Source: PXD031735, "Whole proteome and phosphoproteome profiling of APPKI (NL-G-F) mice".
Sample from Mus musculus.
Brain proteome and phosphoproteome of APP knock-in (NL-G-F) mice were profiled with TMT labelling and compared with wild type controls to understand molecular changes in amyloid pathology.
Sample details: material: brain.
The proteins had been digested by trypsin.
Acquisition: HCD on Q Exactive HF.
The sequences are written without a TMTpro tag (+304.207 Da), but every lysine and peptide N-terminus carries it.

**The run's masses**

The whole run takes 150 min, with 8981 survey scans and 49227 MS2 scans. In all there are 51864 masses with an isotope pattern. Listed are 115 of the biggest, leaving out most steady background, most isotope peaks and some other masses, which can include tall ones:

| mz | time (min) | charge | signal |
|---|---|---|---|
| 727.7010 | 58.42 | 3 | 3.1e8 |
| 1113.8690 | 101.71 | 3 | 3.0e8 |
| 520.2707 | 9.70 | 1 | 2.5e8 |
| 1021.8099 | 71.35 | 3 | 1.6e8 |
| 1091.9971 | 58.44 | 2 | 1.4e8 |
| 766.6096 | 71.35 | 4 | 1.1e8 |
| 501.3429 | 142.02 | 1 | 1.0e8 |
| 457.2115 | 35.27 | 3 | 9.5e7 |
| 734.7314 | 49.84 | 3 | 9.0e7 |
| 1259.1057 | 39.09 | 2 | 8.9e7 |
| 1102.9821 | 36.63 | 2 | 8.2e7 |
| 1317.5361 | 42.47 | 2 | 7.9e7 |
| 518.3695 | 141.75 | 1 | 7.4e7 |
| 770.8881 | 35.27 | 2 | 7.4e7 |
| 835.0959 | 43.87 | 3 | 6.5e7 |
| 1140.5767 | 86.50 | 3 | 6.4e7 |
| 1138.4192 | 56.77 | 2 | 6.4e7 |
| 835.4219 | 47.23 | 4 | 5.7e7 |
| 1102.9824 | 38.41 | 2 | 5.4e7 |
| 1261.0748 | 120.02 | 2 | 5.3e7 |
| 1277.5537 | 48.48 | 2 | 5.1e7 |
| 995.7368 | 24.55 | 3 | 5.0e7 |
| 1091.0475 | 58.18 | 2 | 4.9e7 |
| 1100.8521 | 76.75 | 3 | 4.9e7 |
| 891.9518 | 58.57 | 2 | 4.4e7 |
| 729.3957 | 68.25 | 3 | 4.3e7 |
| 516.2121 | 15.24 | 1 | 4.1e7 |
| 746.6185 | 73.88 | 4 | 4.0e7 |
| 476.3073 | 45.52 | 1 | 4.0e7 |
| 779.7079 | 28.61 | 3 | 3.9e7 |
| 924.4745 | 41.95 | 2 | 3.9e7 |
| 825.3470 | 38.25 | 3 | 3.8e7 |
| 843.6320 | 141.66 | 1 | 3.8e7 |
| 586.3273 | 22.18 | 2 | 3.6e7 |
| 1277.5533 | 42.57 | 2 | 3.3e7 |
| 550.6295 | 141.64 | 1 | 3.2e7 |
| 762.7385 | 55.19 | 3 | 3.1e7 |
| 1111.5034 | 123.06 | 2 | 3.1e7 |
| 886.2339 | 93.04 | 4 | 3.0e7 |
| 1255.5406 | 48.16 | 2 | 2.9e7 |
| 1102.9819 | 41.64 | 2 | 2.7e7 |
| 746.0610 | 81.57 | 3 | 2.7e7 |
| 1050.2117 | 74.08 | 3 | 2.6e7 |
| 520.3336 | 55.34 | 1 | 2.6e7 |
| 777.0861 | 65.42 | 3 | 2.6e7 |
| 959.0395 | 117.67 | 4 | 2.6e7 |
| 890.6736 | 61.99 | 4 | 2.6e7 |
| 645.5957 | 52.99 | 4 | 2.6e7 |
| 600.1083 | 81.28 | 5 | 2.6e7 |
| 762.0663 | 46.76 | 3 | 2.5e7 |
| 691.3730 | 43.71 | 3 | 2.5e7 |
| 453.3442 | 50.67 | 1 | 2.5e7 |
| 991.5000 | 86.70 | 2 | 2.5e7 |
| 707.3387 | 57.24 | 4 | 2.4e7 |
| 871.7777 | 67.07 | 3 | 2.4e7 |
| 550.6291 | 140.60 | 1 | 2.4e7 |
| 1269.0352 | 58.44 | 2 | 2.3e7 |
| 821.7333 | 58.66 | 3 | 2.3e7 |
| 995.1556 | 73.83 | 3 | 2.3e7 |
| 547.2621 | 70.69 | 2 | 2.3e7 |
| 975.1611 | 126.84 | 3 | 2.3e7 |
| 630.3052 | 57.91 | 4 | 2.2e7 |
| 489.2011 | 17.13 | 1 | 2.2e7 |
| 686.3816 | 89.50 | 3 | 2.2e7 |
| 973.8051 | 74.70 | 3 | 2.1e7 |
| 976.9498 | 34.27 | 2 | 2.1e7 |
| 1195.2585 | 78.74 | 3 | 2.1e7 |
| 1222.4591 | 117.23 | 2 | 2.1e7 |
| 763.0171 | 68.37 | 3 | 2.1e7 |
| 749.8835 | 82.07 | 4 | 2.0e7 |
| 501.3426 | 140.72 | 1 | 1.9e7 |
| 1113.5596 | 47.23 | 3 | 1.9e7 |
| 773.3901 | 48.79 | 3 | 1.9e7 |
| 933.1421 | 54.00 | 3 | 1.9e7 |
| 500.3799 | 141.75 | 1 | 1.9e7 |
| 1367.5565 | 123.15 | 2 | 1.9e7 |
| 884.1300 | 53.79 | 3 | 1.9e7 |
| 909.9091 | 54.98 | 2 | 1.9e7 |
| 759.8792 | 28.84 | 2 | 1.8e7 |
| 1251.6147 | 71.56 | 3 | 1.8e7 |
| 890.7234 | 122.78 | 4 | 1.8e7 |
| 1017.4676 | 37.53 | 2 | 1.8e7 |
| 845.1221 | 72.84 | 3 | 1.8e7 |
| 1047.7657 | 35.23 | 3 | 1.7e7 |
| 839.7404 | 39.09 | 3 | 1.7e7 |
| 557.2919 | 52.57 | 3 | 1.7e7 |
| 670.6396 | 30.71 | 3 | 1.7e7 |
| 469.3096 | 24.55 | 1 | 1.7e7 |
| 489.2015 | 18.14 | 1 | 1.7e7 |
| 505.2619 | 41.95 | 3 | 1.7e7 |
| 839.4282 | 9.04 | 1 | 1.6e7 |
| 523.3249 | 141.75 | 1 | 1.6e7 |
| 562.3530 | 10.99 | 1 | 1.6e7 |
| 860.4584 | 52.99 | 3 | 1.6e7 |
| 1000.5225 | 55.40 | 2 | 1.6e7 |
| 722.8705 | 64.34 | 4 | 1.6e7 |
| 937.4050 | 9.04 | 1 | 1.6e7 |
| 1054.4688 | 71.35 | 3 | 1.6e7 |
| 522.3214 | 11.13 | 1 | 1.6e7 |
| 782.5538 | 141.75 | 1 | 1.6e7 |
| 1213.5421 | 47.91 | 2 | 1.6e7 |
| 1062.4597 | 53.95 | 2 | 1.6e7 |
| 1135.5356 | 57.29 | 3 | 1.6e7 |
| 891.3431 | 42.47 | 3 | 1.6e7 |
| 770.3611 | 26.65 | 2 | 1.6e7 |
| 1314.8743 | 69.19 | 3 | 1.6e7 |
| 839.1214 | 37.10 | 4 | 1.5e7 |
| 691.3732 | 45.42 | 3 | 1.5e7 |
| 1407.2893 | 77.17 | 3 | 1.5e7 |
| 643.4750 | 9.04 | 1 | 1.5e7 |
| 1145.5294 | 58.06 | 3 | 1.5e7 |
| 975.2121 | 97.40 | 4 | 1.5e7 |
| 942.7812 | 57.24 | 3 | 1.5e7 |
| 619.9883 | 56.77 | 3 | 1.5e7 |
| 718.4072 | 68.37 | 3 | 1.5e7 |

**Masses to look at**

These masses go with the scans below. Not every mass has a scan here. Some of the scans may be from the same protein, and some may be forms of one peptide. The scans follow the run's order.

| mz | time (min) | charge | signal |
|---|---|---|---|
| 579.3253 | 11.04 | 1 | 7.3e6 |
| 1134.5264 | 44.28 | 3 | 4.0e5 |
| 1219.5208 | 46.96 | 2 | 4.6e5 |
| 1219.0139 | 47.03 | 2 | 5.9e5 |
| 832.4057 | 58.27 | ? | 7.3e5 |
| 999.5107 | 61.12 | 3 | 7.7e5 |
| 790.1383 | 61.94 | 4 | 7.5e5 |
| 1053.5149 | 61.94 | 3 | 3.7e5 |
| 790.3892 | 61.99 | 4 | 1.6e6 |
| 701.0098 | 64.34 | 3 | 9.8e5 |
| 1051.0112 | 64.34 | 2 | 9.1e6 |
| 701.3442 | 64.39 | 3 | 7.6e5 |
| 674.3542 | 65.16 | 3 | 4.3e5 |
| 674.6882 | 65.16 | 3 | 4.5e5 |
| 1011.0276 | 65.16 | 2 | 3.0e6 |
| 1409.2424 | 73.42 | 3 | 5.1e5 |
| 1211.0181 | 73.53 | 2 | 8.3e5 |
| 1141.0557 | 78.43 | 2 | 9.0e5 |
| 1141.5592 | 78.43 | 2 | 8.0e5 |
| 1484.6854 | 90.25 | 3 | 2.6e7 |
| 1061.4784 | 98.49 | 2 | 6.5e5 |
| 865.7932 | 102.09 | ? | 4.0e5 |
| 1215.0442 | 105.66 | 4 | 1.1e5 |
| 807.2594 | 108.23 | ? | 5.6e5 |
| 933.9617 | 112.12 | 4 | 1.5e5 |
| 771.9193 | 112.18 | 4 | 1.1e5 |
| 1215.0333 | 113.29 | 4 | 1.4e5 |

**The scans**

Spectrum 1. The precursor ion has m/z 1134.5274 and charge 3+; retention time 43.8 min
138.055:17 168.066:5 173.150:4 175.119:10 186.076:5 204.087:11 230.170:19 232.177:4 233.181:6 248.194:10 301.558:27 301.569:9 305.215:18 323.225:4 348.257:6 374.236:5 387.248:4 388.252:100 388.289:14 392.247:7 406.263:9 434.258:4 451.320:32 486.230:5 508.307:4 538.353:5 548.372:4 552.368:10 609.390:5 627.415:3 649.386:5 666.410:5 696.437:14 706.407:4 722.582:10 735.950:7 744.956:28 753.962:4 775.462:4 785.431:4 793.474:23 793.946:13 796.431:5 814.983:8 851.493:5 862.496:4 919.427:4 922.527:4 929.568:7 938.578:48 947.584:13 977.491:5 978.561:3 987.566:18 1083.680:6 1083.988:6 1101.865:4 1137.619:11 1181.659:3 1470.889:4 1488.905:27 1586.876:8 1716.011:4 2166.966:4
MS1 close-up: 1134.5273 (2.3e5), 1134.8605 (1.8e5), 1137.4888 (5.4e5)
Match: SGSLGS(ph)SNGDSDTEREVSDSQAGQNTK 45% or SGSLGSS(ph)NGDSDTEREVSDSQAGQNTK 30% or SGSLGSSNGDS(ph)DTEREVSDSQAGQNTK 10%
The doubt is over which residue is modified.
Fragment ions, taking the likeliest candidate: 451.320 y(1) | 552.368 y(2) | 666.410 y(3) | 851.493 y(5) | 922.527 y(6) | 1137.619 y(8) | 977.491 y(15) 2+ | 392.247 b(1) | 649.386 b(4) | 706.407 b(5) | 2166.966 b(19)-H3PO4 | 1083.988 b(19)-H3PO4 2+ | 508.307 a(3) | 1101.865 p-H3PO4 3+ | 305.215 intact tag

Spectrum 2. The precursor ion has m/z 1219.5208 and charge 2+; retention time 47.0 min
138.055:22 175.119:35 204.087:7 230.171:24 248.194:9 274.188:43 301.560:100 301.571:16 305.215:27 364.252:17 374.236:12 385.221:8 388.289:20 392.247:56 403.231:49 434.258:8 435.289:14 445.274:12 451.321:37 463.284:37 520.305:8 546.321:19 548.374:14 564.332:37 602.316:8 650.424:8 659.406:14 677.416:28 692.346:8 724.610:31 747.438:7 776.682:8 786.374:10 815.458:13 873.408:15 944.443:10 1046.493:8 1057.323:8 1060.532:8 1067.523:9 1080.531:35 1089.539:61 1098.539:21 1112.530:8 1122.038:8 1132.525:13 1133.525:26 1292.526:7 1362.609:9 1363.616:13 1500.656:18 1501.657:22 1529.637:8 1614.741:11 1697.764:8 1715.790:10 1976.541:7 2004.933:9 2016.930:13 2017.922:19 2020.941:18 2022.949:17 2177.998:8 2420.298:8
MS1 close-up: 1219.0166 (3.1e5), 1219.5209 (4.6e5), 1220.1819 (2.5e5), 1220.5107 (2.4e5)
Match: SATLS(ph)STES(ph)TASGM(ox)QDEVR picked at isotope +1 15% or SATLSS(ph)TES(ph)TASGM(ox)QDEVR picked at isotope +1 10% or SATLS(ph)S(ph)TESTASGM(ox)QDEVR picked at isotope +1 10% or SATLS(ph)STEST(ph)ASGM(ox)QDEVR picked at isotope +1 5%
The doubt is over which residue is modified.
Fragment ions, taking the likeliest candidate: 175.119 y(1) | 274.188 y(2) | 403.231 y(3) | 392.247 b(1) | 463.284 b(2) | 564.332 b(3) | 677.416 b(4) | 385.221 y(3)-H2O | 786.374 y(7)-CH4SO | 873.408 y(8)-CH4SO | 944.443 y(9)-CH4SO | 445.274 b(2)-H2O | 546.321 b(3)-H2O | 659.406 b(4)-H2O | 364.252 a(1) | 435.289 a(2) | 305.215 intact tag

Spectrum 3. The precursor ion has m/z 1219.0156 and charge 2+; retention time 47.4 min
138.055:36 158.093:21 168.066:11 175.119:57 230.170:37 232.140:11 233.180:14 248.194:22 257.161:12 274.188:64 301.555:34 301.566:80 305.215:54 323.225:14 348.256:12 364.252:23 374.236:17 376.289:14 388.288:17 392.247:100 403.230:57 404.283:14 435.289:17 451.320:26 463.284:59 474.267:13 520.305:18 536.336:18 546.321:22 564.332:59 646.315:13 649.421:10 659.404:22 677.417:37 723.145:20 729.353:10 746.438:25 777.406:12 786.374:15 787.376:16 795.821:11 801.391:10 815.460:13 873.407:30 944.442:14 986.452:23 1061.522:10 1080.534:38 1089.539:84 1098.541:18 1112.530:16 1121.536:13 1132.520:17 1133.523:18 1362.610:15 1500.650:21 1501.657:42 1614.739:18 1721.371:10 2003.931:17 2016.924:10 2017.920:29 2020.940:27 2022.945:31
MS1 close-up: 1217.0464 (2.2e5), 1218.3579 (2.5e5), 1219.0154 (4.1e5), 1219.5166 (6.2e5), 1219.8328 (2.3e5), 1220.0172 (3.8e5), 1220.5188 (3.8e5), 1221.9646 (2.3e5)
Match: SATLS(ph)STES(ph)TASGM(ox)QDEVR 20% or SATLS(ph)S(ph)TESTASGM(ox)QDEVR 15% or SATLSS(ph)TES(ph)TASGM(ox)QDEVR 10% or SATLS(ph)STESTAS(ph)GM(ox)QDEVR 10%
The doubt is over which residue is modified.
Fragment ions, taking the likeliest candidate: 175.119 y(1) | 274.188 y(2) | 403.230 y(3) | 646.315 y(5) | 392.247 b(1) | 463.284 b(2) | 564.332 b(3) | 677.417 b(4) | 158.093 y(1)-NH3 | 257.161 y(2)-NH3 | 729.353 y(6)-CH4SO | 786.374 y(7)-CH4SO | 873.407 y(8)-CH4SO | 944.442 y(9)-CH4SO | 546.321 b(3)-H2O | 659.404 b(4)-H2O | 746.438 b(5)-H3PO4 | 364.252 a(1) | 435.289 a(2) | 536.336 a(3) | 649.421 a(4) | 305.215 intact tag

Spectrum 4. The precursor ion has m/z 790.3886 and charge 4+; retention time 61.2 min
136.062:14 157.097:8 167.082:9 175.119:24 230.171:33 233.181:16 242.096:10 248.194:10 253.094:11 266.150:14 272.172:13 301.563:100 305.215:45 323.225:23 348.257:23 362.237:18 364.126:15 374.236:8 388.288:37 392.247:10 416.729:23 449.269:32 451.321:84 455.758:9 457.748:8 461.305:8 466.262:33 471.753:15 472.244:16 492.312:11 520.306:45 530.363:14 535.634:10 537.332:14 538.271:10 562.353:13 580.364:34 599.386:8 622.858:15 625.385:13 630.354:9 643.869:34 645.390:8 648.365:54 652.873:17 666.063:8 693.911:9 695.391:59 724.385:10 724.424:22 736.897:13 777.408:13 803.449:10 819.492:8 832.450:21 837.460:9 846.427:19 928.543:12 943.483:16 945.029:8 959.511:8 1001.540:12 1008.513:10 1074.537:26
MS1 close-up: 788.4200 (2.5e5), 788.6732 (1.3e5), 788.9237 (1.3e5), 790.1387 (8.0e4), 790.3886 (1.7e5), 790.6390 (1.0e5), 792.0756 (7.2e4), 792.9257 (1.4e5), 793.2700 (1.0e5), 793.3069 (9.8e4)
Match: GSAQES(ph)LDT(ph)ISPKN(deam)QHDEK picked at isotope +1 70% or GSAQES(ph)LDT(ph)ISPKNQ(deam)HDEK picked at isotope +1 15%
Fragment ions, taking the likeliest candidate: 451.321 y(1) | 580.364 y(2) | 695.391 y(3) | 832.450 y(4) | 416.729 y(4) 2+ | 538.271 y(6) 2+ | 535.634 y(8) 3+ | 362.237 b(1) | 449.269 b(2) | 520.306 b(3) | 648.365 b(4) | 777.408 b(5) | 562.353 y(2)-H2O | 943.483 y(5)-NH3 | 471.753 y(5)-H2O 2+ | 472.244 y(5)-NH3 2+ | 837.460 y(9)-H2O 2+ | 630.354 b(4)-H2O | 846.427 b(6)-H3PO4 | 959.511 b(7)-H3PO4 | 1074.537 b(8)-H3PO4 | 492.312 a(3) | 253.094 int(HD) | 530.363 int(PK) | 645.390 int(PKN(deam)) | 305.215 intact tag

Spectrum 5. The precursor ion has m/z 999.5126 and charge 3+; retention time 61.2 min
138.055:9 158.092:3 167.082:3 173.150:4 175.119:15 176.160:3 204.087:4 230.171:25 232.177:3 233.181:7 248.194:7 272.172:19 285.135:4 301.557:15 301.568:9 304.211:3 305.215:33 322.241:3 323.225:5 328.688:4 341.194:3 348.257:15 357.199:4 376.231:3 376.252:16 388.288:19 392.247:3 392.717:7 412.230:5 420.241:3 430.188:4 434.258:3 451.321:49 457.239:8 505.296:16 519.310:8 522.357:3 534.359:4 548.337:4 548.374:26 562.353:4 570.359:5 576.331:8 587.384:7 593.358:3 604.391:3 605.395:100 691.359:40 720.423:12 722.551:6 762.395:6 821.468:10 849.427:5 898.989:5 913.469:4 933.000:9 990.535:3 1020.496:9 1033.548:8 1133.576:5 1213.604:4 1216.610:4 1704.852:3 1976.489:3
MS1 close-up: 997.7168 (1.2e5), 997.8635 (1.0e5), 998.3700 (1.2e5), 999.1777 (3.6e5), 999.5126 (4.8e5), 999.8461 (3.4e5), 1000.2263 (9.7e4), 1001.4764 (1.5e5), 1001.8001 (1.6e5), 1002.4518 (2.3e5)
Match: AEADASGNLTKESPDT(ph)N(deam)GPK picked at isotope +1 90%
Fragment ions: 451.321 y(1) | 548.374 y(2) | 605.395 y(3) | 720.423 y(4) | 376.252 b(1) | 505.296 b(2) | 576.331 b(3) | 691.359 b(4) | 762.395 b(5) | 849.427 b(6) | 1020.496 b(8) | 1133.576 b(9) | 990.535 b(14) 2+ | 587.384 y(3)-H2O | 1216.610 b(10)-H2O | 933.000 b(13)-H2O 2+ | 348.257 a(1) | 548.337 a(3) | 534.359 int(TK) | 562.353 int(KE) | 305.215 intact tag

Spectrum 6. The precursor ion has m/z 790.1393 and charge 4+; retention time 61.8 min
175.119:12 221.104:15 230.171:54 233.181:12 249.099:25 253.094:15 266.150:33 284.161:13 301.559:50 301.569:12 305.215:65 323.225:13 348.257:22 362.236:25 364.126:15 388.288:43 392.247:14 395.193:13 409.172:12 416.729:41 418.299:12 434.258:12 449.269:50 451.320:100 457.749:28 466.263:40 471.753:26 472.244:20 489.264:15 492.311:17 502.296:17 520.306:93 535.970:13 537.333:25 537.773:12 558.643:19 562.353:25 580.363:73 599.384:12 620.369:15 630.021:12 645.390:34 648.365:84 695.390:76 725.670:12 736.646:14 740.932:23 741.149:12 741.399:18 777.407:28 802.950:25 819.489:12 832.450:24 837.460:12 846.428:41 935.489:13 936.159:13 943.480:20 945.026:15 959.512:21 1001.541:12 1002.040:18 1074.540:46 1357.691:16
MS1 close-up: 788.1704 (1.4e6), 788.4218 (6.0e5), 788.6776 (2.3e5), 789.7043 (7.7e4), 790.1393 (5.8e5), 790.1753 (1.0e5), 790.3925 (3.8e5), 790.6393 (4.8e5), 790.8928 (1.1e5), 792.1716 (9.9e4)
Match: GSAQESLDT(ph)IS(ph)PKN(deam)QHDEK 70% or GSAQESLDT(ph)IS(ph)PKNQ(deam)HDEK 10%
Fragment ions, taking the likeliest candidate: 451.320 y(1) | 580.363 y(2) | 695.390 y(3) | 832.450 y(4) | 416.729 y(4) 2+ | 802.950 y(8) 2+ | 362.236 b(1) | 449.269 b(2) | 520.306 b(3) | 648.365 b(4) | 777.407 b(5) | 562.353 y(2)-H2O | 943.480 y(5)-NH3 | 471.753 y(5)-H2O 2+ | 472.244 y(5)-NH3 2+ | 837.460 y(9)-H3PO4 2+ | 502.296 b(3)-H2O | 846.428 b(6)-H2O | 959.512 b(7)-H2O | 1074.540 b(8)-H2O | 492.311 a(3) | 620.369 a(4) | 253.094 int(HD) | 645.390 int(PKN(deam)) | 305.215 intact tag

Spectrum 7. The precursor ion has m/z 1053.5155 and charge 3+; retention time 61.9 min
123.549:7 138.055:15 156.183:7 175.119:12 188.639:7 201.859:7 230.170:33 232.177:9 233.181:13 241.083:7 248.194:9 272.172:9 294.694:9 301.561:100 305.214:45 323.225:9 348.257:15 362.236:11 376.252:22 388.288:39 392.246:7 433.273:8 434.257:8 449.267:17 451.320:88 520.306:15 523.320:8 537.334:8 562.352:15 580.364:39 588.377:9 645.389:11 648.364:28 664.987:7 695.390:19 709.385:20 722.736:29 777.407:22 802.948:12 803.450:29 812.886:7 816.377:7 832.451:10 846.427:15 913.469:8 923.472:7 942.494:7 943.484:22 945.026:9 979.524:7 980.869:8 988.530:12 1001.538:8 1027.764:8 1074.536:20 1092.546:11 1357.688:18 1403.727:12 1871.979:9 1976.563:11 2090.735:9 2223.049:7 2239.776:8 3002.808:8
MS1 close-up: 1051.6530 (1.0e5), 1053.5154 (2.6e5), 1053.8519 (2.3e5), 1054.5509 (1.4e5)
Match: GSAQESLDT(ph)IS(ph)PKN(deam)QHDEK picked at isotope +1 90%
Fragment ions: 451.320 y(1) | 580.364 y(2) | 695.390 y(3) | 832.451 y(4) | 802.948 y(8) 2+ | 362.236 b(1) | 449.267 b(2) | 520.306 b(3) | 648.364 b(4) | 777.407 b(5) | 1092.546 b(8) | 562.352 y(2)-H2O | 942.494 y(5)-H2O | 943.484 y(5)-NH3 | 846.427 b(6)-H2O | 1074.536 b(8)-H2O | 645.389 int(PKN(deam)) | 305.214 intact tag | 803.450 y(8) 2+ M+1

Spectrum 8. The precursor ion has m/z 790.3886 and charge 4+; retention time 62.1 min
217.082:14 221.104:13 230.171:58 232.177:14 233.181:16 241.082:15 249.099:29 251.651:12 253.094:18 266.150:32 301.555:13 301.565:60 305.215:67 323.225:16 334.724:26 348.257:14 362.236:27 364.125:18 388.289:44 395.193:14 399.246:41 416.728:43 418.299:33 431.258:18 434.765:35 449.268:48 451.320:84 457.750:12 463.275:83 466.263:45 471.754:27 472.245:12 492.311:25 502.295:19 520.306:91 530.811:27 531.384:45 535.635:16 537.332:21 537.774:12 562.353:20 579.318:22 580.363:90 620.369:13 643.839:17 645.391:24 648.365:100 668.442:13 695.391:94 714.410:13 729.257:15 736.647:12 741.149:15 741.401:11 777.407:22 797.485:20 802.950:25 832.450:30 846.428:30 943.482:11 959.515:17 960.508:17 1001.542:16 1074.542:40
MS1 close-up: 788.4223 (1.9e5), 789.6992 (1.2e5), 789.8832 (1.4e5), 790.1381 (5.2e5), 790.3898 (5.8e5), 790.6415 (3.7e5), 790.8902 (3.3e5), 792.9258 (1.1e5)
Match: GSAQES(ph)LDT(ph)ISPKN(deam)QHDEK picked at isotope +1 85%
Fragment ions: 451.320 y(1) | 580.363 y(2) | 695.391 y(3) | 832.450 y(4) | 416.728 y(4) 2+ | 960.508 y(5) | 802.950 y(8) 2+ | 535.635 y(8) 3+ | 362.236 b(1) | 449.268 b(2) | 520.306 b(3) | 648.365 b(4) | 777.407 b(5) | 562.353 y(2)-H2O | 943.482 y(5)-NH3 | 471.754 y(5)-H2O 2+ | 472.245 y(5)-NH3 2+ | 431.258 b(2)-H2O | 502.295 b(3)-H2O | 846.428 b(6)-H3PO4 | 959.515 b(7)-H3PO4 | 1074.542 b(8)-H3PO4 | 492.311 a(3) | 620.369 a(4) | 253.094 int(HD) | 645.391 int(PKN(deam)) | 305.215 intact tag

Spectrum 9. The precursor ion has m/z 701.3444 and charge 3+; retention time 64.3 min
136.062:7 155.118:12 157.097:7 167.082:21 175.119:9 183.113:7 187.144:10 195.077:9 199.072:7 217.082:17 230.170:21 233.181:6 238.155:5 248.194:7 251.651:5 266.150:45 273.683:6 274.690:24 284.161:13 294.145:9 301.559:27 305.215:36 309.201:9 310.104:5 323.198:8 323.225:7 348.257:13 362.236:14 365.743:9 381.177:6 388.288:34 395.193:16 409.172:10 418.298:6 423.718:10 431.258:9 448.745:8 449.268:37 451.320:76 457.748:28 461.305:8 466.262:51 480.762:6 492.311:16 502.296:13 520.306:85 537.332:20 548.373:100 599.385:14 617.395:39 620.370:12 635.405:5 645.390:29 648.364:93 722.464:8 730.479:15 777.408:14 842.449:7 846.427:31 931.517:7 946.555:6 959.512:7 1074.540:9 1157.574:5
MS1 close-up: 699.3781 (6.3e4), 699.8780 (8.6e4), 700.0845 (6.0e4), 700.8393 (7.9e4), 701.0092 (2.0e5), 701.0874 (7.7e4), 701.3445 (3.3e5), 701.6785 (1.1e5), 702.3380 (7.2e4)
Match: GSAQES(ph)LDTIS(ph)PK picked at isotope +1 99%
Fragment ions: 451.320 y(1) | 548.373 y(2) | 274.690 y(2) 2+ | 362.236 b(1) | 449.268 b(2) | 520.306 b(3) | 648.364 b(4) | 777.408 b(5) | 617.395 y(3)-H3PO4 | 309.201 y(3)-H3PO4 2+ | 730.479 y(4)-H3PO4 | 365.743 y(4)-H3PO4 2+ | 946.555 y(6)-H3PO4 | 431.258 b(2)-H2O | 502.296 b(3)-H2O | 846.427 b(6)-H3PO4 | 959.512 b(7)-H3PO4 | 1074.540 b(8)-H3PO4 | 492.311 a(3) | 620.370 a(4) | 199.072 int(DT-H2O) | 217.082 int(DT) | 305.215 intact tag

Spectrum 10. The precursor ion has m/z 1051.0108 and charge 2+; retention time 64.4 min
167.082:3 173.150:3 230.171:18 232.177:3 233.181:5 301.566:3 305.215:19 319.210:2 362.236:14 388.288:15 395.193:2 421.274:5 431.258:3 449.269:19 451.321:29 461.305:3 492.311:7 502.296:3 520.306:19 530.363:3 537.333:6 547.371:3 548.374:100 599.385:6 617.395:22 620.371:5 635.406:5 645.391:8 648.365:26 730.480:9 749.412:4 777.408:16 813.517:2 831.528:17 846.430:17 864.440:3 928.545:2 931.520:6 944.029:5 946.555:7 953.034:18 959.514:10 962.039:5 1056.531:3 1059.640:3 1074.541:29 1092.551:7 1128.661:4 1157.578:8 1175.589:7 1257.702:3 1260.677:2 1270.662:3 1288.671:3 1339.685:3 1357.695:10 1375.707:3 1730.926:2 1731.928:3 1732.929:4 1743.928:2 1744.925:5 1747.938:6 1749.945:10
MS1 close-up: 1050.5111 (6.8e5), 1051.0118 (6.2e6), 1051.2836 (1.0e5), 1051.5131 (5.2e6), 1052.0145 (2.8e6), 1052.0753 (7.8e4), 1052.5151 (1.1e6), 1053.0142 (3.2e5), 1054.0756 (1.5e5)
Match: GSAQES(ph)LDTIS(ph)PK 99%
Fragment ions: 451.321 y(1) | 548.374 y(2) | 362.236 b(1) | 449.269 b(2) | 520.306 b(3) | 648.365 b(4) | 777.408 b(5) | 530.363 y(2)-H2O | 617.395 y(3)-H3PO4 | 730.480 y(4)-H3PO4 | 831.528 y(5)-H3PO4 | 946.555 y(6)-H3PO4 | 1059.640 y(7)-H3PO4 | 431.258 b(2)-H2O | 502.296 b(3)-H2O | 846.430 b(6)-H3PO4 | 959.514 b(7)-H3PO4 | 1074.541 b(8)-H3PO4 | 1175.589 b(9)-H3PO4 | 1288.671 b(10)-H3PO4 | 421.274 a(2) | 492.311 a(3) | 620.371 a(4) | 749.412 a(5) | 305.215 intact tag

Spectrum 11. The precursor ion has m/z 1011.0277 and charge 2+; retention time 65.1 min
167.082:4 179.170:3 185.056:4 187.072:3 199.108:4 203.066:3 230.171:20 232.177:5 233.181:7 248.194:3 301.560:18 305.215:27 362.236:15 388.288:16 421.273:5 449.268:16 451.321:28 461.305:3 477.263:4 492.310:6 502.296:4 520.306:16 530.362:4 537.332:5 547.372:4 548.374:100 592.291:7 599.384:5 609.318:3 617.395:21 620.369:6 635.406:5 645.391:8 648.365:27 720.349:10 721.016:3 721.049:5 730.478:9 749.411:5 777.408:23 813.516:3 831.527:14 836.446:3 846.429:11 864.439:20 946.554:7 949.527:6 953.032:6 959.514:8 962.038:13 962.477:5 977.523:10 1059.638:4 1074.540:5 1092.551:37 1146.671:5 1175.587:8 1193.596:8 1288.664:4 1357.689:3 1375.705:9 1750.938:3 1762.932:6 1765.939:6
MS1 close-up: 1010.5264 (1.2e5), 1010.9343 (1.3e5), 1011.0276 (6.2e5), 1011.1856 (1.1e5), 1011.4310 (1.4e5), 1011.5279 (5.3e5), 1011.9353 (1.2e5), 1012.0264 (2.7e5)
Compared with scan 10, this peptide measures about 79.97 Da lighter. Recurring here: that scan's b(1), b(2), b(3), b(4), b(5), y(1) and y(2).
Match: GSAQESLDTIS(ph)PK 98%
Fragment ions: 451.321 y(1) | 548.374 y(2) | 362.236 b(1) | 449.268 b(2) | 520.306 b(3) | 648.365 b(4) | 777.408 b(5) | 864.439 b(6) | 977.523 b(7) | 1092.551 b(8) | 1193.596 b(9) | 530.362 y(2)-H2O | 617.395 y(3)-H3PO4 | 730.478 y(4)-H3PO4 | 831.527 y(5)-H3PO4 | 946.554 y(6)-H3PO4 | 1059.638 y(7)-H3PO4 | 1146.671 y(8)-H3PO4 | 502.296 b(3)-H2O | 846.429 b(6)-H2O | 959.514 b(7)-H2O | 1074.540 b(8)-H2O | 1175.587 b(9)-H2O | 1288.664 b(10)-H2O | 1375.705 b(11)-H3PO4 | 421.273 a(2) | 492.310 a(3) | 620.369 a(4) | 749.411 a(5) | 836.446 a(6) | 949.527 a(7) | 962.038 p-H3PO4 2+ | 305.215 intact tag

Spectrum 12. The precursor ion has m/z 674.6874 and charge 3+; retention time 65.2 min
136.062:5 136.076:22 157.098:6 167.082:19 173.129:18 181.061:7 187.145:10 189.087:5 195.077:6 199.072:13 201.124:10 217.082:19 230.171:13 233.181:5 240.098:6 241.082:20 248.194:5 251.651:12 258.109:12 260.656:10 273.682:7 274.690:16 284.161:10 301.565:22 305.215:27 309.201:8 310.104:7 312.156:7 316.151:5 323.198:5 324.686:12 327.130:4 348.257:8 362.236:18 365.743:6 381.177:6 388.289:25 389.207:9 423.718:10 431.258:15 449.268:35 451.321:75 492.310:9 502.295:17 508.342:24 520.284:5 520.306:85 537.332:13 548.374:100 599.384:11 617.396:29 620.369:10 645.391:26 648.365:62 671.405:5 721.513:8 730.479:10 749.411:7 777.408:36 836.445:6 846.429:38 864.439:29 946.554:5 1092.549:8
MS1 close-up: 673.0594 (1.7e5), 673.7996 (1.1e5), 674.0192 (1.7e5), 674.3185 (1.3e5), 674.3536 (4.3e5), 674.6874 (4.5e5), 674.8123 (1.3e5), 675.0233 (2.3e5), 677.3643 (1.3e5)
Match: GSAQESLDTIS(ph)PK picked at isotope +1 99%
Fragment ions: 451.321 y(1) | 548.374 y(2) | 274.690 y(2) 2+ | 362.236 b(1) | 449.268 b(2) | 520.306 b(3) | 648.365 b(4) | 777.408 b(5) | 864.439 b(6) | 1092.549 b(8) | 617.396 y(3)-H3PO4 | 309.201 y(3)-H3PO4 2+ | 730.479 y(4)-H3PO4 | 365.743 y(4)-H3PO4 2+ | 946.554 y(6)-H3PO4 | 431.258 b(2)-H2O | 502.295 b(3)-H2O | 846.429 b(6)-H2O | 492.310 a(3) | 620.369 a(4) | 749.411 a(5) | 836.445 a(6) | 173.129 int(SL-CO) | 189.087 int(ES-CO) | 199.072 int(ES-H2O) | 201.124 int(SL) | 217.082 int(ES) | 240.098 int(QE-H2O) | 258.109 int(QE) | 316.151 int(SLD) | 305.215 intact tag

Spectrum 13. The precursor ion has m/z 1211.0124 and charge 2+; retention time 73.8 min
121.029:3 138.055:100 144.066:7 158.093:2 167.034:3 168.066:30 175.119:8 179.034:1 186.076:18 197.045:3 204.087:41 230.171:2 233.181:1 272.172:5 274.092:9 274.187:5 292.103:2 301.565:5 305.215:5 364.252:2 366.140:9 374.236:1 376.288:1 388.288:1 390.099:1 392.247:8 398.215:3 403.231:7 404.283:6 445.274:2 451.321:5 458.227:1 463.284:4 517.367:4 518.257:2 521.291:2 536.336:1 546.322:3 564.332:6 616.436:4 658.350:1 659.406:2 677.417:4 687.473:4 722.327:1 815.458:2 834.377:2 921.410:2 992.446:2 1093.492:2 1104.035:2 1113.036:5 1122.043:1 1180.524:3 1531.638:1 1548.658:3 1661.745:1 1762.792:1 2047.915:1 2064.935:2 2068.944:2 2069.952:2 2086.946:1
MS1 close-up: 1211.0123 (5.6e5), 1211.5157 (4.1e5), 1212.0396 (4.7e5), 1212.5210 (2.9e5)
Match: SATLS(ph)S(ph)TESTASGMQDEVR 45% or SATLS(ph)ST(ph)ESTASGMQDEVR 30% or SATLSS(ph)T(ph)ESTASGMQDEVR 20%
The doubt is over which residue is modified.
Fragment ions, taking the likeliest candidate: 175.119 y(1) | 274.187 y(2) | 403.231 y(3) | 518.257 y(4) | 834.377 y(7) | 921.410 y(8) | 992.446 y(9) | 1093.492 y(10) | 1180.524 y(11) | 392.247 b(1) | 463.284 b(2) | 564.332 b(3) | 677.417 b(4) | 158.093 y(1)-NH3 | 445.274 b(2)-H2O | 546.322 b(3)-H2O | 659.406 b(4)-H2O | 364.252 a(1) | 536.336 a(3) | 305.215 intact tag

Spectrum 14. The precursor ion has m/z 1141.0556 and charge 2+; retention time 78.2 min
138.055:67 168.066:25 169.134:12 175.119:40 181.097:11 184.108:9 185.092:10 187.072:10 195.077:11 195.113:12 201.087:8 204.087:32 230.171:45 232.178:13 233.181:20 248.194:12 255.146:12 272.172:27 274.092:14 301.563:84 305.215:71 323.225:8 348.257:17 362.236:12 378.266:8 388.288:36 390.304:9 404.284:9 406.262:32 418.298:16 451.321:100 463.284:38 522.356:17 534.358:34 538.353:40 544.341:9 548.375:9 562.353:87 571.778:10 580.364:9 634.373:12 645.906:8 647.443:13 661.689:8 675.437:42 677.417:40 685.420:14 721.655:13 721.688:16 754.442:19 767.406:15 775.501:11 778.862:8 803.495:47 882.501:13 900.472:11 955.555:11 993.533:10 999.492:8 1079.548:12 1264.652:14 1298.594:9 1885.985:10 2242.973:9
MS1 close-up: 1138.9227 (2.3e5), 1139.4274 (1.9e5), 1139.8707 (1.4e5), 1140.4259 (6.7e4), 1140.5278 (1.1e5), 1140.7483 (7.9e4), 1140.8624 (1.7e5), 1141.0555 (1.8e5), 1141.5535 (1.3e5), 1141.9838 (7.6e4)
Match: TGVIQT(ph)STEQS(ph)FSK 45% or TGVIQTS(ph)TEQS(ph)FSK 45% or TGVIQTST(ph)EQS(ph)FSK 10%
The doubt is over which residue is modified.
Fragment ions, taking the likeliest candidate: 451.321 y(1) | 538.353 y(2) | 685.420 y(3) | 406.262 b(1) | 463.284 b(2) | 562.353 b(3) | 675.437 b(4) | 803.495 b(5) | 754.442 y(4)-H3PO4 | 882.501 y(5)-H3PO4 | 544.341 b(3)-H2O | 378.266 a(1) | 534.358 a(3) | 647.443 a(4) | 775.501 a(5) | 305.215 intact tag

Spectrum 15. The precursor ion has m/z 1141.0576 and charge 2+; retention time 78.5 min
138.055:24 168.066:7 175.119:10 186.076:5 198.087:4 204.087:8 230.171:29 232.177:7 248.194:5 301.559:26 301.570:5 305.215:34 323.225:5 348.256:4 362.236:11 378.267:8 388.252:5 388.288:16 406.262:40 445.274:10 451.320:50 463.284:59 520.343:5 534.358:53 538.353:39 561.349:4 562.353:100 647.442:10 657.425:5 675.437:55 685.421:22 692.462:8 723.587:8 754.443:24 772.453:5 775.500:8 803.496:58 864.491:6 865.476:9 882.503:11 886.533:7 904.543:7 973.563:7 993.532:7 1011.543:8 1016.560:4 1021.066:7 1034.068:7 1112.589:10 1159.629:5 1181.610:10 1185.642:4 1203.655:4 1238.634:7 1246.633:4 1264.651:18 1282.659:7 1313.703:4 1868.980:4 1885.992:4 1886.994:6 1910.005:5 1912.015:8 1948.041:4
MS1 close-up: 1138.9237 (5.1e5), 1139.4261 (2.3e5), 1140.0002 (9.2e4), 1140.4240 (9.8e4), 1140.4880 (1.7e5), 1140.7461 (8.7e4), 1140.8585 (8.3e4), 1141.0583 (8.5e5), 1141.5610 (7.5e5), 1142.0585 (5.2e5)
Match: TGVIQTS(ph)TEQS(ph)FSK 90%
Fragment ions: 451.320 y(1) | 538.353 y(2) | 685.421 y(3) | 406.262 b(1) | 463.284 b(2) | 562.353 b(3) | 675.437 b(4) | 803.496 b(5) | 904.543 b(6) | 520.343 y(2)-H2O | 754.443 y(4)-H3PO4 | 882.503 y(5)-H3PO4 | 1011.543 y(6)-H3PO4 | 1112.589 y(7)-H3PO4 | 445.274 b(2)-H2O | 657.425 b(4)-H2O | 886.533 b(6)-H2O | 973.563 b(7)-H3PO4 | 1203.655 b(9)-H3PO4 | 378.267 a(1) | 534.358 a(3) | 647.442 a(4) | 775.500 a(5) | 305.215 intact tag

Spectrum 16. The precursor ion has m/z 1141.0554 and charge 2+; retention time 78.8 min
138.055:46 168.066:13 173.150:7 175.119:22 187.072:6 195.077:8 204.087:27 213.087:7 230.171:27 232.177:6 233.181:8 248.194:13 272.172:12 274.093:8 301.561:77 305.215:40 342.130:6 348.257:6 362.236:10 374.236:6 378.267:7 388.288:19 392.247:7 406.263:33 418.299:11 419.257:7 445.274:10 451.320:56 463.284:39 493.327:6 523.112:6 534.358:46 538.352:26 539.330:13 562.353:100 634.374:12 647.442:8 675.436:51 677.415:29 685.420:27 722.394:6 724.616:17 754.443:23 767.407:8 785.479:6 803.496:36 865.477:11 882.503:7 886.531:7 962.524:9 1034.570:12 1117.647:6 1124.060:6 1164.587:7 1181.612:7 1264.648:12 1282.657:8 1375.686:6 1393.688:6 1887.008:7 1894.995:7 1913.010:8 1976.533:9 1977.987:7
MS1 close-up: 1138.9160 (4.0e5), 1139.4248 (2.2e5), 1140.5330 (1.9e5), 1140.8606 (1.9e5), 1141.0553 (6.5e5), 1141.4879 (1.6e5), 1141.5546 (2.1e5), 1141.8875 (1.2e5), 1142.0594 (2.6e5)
Match: TGVIQT(ph)STEQS(ph)FSK 45% or TGVIQTS(ph)TEQS(ph)FSK 40% or TGVIQTST(ph)EQS(ph)FSK 10%
The doubt is over which residue is modified.
Fragment ions, taking the likeliest candidate: 451.320 y(1) | 538.352 y(2) | 685.420 y(3) | 406.263 b(1) | 463.284 b(2) | 562.353 b(3) | 675.436 b(4) | 803.496 b(5) | 754.443 y(4)-H3PO4 | 882.503 y(5)-H3PO4 | 445.274 b(2)-H2O | 785.479 b(5)-H2O | 886.531 b(6)-H3PO4 | 378.267 a(1) | 534.358 a(3) | 647.442 a(4) | 305.215 intact tag

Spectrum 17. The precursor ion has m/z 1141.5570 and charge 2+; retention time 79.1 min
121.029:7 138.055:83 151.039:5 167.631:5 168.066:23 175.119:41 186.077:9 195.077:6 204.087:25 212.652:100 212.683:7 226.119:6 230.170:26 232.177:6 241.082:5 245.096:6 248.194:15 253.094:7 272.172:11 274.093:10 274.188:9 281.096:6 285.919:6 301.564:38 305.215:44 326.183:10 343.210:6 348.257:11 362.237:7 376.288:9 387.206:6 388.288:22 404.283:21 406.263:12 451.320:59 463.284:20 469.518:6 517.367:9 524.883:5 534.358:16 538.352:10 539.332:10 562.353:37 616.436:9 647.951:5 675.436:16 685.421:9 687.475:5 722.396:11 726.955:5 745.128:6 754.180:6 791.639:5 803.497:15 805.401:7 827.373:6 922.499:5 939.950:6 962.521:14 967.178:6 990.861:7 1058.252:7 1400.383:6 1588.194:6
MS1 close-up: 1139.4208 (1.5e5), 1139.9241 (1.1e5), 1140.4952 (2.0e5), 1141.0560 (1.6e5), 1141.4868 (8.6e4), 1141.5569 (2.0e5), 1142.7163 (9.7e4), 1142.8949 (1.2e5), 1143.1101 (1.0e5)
Match: TGVIQT(ph)STEQS(ph)FSK picked at isotope +1 25% or TGVIQTS(ph)TEQS(ph)FSK picked at isotope +1 20% or TGVIQT(ph)S(ph)TEQSFSK picked at isotope +1 15% or TGVIQTST(ph)EQS(ph)FSK picked at isotope +1 10%
The doubt is over which residue is modified.
Fragment ions, taking the likeliest candidate: 451.320 y(1) | 538.352 y(2) | 685.421 y(3) | 406.263 b(1) | 463.284 b(2) | 562.353 b(3) | 675.436 b(4) | 803.497 b(5) | 534.358 a(3) | 305.215 intact tag

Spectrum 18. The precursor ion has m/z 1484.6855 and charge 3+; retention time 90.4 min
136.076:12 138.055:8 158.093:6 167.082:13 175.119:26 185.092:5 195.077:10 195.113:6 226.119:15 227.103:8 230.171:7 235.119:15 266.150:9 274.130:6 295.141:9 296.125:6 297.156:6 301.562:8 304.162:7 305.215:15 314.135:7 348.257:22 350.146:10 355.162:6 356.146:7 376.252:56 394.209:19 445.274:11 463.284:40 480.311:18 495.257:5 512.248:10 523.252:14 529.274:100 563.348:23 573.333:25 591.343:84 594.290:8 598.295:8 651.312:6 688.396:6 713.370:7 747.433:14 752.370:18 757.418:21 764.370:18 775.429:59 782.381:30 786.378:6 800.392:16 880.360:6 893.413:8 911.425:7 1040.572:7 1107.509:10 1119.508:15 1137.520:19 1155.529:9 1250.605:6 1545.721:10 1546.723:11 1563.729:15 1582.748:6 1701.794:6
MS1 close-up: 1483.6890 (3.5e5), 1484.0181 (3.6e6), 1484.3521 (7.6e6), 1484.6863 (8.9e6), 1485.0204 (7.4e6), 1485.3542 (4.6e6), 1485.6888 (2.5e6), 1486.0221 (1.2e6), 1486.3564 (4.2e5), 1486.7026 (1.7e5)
Match: ASQPSPPAQEAGYSTLAQSYTPDHPSELPEEPSS(ph)PQER picked at isotope +2 90%
Fragment ions: 175.119 y(1) | 304.162 y(2) | 529.274 y(4) | 880.360 y(7) | 376.252 b(1) | 463.284 b(2) | 591.343 b(3) | 688.396 b(4) | 775.429 b(5) | 1040.572 b(8) | 158.093 y(1)-NH3 | 512.248 y(4)-NH3 | 598.295 y(5)-H3PO4 | 782.381 y(7)-H3PO4 | 911.425 y(8)-H3PO4 | 1137.520 y(10)-H3PO4 | 1250.605 y(11)-H3PO4 | 1563.729 y(14)-H3PO4 | 445.274 b(2)-H2O | 573.333 b(3)-H2O | 757.418 b(5)-H2O | 348.257 a(1) | 563.348 a(3) | 747.433 a(5) | 167.082 int(PS-H2O) | 185.092 int(PS) | 195.113 int(PP) | 226.119 int(QP) | 227.103 int(PE) | 235.119 int(HP) | 266.150 int(PPA) | 296.125 int(TPD-H2O) | 297.156 int(PAQ) | 314.135 int(TPD) | 350.146 int(PDH) | 355.162 int(PQE) | 356.146 int(PEE) | 394.209 int(PPAQ) | 523.252 int(PPAQE) | 594.290 int(PPAQEA) | 136.076 Imm-Y | 305.215 intact tag

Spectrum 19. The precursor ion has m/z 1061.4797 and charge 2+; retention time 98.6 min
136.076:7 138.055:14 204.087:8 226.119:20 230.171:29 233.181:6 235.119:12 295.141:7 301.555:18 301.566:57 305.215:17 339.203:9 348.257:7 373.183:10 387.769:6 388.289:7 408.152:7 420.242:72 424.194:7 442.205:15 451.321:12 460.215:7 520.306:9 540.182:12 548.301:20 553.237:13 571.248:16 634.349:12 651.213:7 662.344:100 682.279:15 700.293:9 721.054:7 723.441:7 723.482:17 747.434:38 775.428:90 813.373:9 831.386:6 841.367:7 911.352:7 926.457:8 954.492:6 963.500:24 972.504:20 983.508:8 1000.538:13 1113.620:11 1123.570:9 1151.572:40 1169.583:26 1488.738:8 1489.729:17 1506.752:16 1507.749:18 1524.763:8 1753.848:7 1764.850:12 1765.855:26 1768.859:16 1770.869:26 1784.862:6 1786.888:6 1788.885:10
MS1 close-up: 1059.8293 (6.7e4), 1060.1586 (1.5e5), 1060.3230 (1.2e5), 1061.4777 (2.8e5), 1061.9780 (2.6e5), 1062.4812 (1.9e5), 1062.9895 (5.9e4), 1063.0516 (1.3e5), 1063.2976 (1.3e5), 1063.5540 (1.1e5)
Match: DQNLPQILEES(ph)RS(ph)E 99%
Fragment ions: 420.242 b(1) | 548.301 b(2) | 662.344 b(3) | 775.428 b(4) | 1000.538 b(6) | 1113.620 b(7) | 373.183 y(3)-H3PO4 | 540.182 y(4)-H3PO4 | 911.352 y(7)-H3PO4 | 983.508 b(6)-NH3 | 520.306 a(2) | 634.349 a(3) | 747.434 a(4) | 339.203 int(LPQ) | 305.215 intact tag

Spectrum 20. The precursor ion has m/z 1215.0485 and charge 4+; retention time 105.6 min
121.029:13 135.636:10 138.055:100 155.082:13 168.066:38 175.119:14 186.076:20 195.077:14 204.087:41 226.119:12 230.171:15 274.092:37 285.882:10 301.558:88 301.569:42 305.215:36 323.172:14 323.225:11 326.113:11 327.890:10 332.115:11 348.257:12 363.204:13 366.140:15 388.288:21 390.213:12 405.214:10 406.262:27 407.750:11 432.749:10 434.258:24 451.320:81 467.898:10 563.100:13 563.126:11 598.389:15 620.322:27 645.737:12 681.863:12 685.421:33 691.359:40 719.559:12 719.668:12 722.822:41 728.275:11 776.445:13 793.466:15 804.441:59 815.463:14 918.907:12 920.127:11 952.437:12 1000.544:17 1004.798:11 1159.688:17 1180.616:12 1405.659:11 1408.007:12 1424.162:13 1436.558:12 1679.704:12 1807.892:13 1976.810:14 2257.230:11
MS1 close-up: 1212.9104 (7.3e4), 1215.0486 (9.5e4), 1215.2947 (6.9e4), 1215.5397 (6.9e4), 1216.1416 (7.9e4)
Match: none found

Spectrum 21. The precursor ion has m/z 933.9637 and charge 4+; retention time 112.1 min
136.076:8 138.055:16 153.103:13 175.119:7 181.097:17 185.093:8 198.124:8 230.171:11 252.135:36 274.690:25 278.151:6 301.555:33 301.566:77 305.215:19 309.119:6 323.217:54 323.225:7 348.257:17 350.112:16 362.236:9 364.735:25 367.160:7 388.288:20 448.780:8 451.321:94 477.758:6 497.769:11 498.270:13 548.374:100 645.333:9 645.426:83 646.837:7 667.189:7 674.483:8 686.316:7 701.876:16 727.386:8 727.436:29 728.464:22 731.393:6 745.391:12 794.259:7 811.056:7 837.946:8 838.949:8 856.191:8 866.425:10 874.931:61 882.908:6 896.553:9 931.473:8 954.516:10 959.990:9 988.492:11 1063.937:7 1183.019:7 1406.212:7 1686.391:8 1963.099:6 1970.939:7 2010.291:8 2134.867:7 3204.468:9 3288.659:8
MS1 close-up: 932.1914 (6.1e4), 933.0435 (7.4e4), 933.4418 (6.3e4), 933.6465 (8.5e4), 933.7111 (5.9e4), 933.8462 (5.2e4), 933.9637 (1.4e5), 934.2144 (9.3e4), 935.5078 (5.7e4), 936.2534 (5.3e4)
Match: GSHRPDYTALSSGDIGGQTGVDFDPAT(ph)PPK picked at isotope +1 98%
Fragment ions: 451.321 y(1) | 548.374 y(2) | 274.690 y(2) 2+ | 645.426 y(3) | 323.217 y(3) 2+ | 497.769 y(6) 2+ | 362.236 b(1) | 954.516 b(6) | 477.758 b(6) 2+ | 645.333 b(9) 2+ | 701.876 b(10) 2+ | 745.391 b(11) 2+ | 874.931 b(14) 2+ | 931.473 b(15) 2+ | 959.990 b(16) 2+ | 988.492 b(17) 2+ | 728.464 y(4)-H3PO4 | 364.735 y(4)-H3PO4 2+ | 896.553 y(6)-H3PO4 | 448.780 y(6)-H3PO4 2+ | 866.425 b(14)-NH3 2+ | 350.112 int(PAT(ph)) | 136.076 Imm-Y | 305.215 intact tag | 498.270 y(6) 2+ M+1

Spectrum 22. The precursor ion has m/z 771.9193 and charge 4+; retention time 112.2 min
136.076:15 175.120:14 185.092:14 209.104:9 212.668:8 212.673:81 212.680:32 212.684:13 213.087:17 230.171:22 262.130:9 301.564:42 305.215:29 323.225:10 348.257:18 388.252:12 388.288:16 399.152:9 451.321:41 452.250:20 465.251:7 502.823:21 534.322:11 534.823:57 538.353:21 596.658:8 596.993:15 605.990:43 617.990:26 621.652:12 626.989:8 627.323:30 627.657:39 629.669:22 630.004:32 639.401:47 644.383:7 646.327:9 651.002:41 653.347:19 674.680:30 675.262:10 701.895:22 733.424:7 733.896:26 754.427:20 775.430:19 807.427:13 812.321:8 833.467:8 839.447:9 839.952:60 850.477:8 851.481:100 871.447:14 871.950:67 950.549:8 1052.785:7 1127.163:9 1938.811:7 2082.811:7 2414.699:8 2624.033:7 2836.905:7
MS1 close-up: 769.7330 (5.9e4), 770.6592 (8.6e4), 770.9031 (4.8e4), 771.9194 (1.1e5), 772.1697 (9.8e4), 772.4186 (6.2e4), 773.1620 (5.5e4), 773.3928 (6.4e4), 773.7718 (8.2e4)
Match: M(ox)PSKPGEDFEHAALVPDTSK 99%
Fragment ions: 451.321 y(1) | 538.353 y(2) | 639.401 y(3) | 754.427 y(4) | 851.481 y(5) | 950.549 y(6) | 621.652 y(14) 3+ | 452.250 b(1) | 534.823 b(4) 2+ | 733.896 b(8) 2+ | 807.427 b(9) 2+ | 871.950 b(10) 2+ | 627.323 b(11) 3+ | 651.002 b(12) 3+ | 674.680 b(13) 3+ | 833.467 y(5)-H2O | 399.152 int(PGED) | 675.262 int(PGEDFE) | 305.215 intact tag | 627.657 b(11) 3+ M+1

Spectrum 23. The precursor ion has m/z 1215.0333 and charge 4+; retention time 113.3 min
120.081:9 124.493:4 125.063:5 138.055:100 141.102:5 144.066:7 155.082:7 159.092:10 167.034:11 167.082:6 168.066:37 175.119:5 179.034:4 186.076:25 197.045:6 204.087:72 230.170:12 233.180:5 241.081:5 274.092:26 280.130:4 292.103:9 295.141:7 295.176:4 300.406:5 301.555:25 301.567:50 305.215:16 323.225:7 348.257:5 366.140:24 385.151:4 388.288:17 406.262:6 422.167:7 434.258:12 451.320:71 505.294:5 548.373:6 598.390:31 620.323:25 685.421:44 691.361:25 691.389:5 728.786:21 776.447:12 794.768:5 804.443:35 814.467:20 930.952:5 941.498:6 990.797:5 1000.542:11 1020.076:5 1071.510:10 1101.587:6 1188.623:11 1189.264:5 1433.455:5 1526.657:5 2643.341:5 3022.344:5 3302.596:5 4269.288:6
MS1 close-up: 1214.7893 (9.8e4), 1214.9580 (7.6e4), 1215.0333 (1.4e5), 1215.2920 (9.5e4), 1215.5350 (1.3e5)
Match: EADALPASTQEQDQAHGSSS(ph)PEPAGS(ph)PSEGEGVSTWESFK picked at isotope +1 10% or EADALPAS(ph)TQEQDQAHGSSS(ph)PEPAGSPSEGEGVSTWESFK picked at isotope +1 10% or EADALPAS(ph)TQEQDQAHGSSSPEPAGS(ph)PSEGEGVSTWESFK picked at isotope +1 10% or EADALPAST(ph)QEQDQAHGSSS(ph)PEPAGSPSEGEGVSTWESFK picked at isotope +1 5%
The doubt is over which residue is modified.
Fragment ions, taking the likeliest candidate: 451.320 y(1) | 598.390 y(2) | 685.421 y(3) | 814.467 y(4) | 1000.542 y(5) | 1101.587 y(6) | 1188.623 y(7) | 434.258 b(1) | 505.294 b(2) | 620.323 b(3) | 691.361 b(4) | 804.443 b(5) | 406.262 a(1) | 776.447 a(5) | 120.081 Imm-F | 159.092 Imm-W | 305.215 intact tag

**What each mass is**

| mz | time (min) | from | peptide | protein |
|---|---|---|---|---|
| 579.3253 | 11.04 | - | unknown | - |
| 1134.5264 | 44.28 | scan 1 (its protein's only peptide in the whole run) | SGSLGS(ph)SNGDSDTEREVSDSQAGQNTK (site uncertain) | Hirip3 (rests on one peptide) |
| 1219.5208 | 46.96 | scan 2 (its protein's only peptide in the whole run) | SATLS(ph)STES(ph)TASGM(ox)QDEVR picked at isotope +1 (only a guess) | Akap12, if the peptide is right (rests on one peptide) |
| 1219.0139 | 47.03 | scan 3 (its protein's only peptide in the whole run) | SATLS(ph)STES(ph)TASGM(ox)QDEVR (only a guess) | Akap12, if the peptide is right (rests on one peptide) |
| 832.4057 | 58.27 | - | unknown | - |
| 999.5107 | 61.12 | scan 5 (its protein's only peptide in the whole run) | AEADASGNLTKESPDT(ph)N(deam)GPK picked at isotope +1 | Akap12 (rests on one peptide) |
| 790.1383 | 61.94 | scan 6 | GSAQESLDT(ph)IS(ph)PKN(deam)QHDEK (uncertain) | Map2 |
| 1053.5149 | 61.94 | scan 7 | GSAQESLDT(ph)IS(ph)PKN(deam)QHDEK picked at isotope +1 | Map2 |
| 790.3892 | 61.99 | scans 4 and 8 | GSAQES(ph)LDT(ph)ISPKN(deam)QHDEK picked at isotope +1 | Map2 |
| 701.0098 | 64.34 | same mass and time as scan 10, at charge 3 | GSAQES(ph)LDTIS(ph)PK | Map2 |
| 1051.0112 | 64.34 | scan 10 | GSAQES(ph)LDTIS(ph)PK | Map2 |
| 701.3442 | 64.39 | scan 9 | GSAQES(ph)LDTIS(ph)PK picked at isotope +1 | Map2 |
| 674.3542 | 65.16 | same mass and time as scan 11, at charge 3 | GSAQESLDTIS(ph)PK | Map2 |
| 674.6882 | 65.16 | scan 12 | GSAQESLDTIS(ph)PK picked at isotope +1 | Map2 |
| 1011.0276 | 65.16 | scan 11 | GSAQESLDTIS(ph)PK | Map2 |
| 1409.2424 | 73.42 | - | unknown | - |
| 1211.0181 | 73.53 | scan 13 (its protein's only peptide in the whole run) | SATLS(ph)S(ph)TESTASGMQDEVR (site uncertain) | Akap12 (rests on one peptide) |
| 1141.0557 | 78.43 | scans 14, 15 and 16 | TGVIQTS(ph)TEQS(ph)FSK | Map2 |
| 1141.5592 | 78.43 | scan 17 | TGVIQT(ph)STEQS(ph)FSK picked at isotope +1 (only a guess) | Map2, if the peptide is right |
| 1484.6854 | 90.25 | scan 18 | ASQPSPPAQEAGYSTLAQSYTPDHPSELPEEPSS(ph)PQER picked at isotope +2 | Map2 |
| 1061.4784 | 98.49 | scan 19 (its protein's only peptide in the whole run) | DQNLPQILEES(ph)RS(ph)E | Cntnap1 (rests on one peptide) |
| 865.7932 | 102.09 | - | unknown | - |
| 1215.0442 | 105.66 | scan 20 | unknown | - |
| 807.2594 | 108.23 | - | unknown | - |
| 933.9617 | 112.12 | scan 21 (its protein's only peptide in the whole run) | GSHRPDYTALSSGDIGGQTGVDFDPAT(ph)PPK picked at isotope +1 | Lzts1 (rests on one peptide) |
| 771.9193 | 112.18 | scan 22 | M(ox)PSKPGEDFEHAALVPDTSK | Map2 |
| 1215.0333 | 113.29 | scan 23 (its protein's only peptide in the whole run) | EADALPASTQEQDQAHGSSS(ph)PEPAGS(ph)PSEGEGVSTWESFK picked at isotope +1 (only a guess) | Akap12, if the peptide is right (rests on one peptide) |

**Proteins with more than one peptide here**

- Scans 4, 6, 7, 8, 9, 10, 11, 12, 14, 15, 16, 18 and 22: 5 peptides of Microtubule-associated protein 2 (Map2, P20357). These scans cover residues 184-203, 466-479, 598-616 and 622-659 of its 1828 residues. Scan 17 may belong here too.
- Scans 5 and 13: 2 peptides of A-kinase anchor protein 12 (Akap12, Q9WTQ5). These scans cover residues 626-644 and 1633-1652 of its 1684 residues. Scans 2, 3 and 23 may belong here too.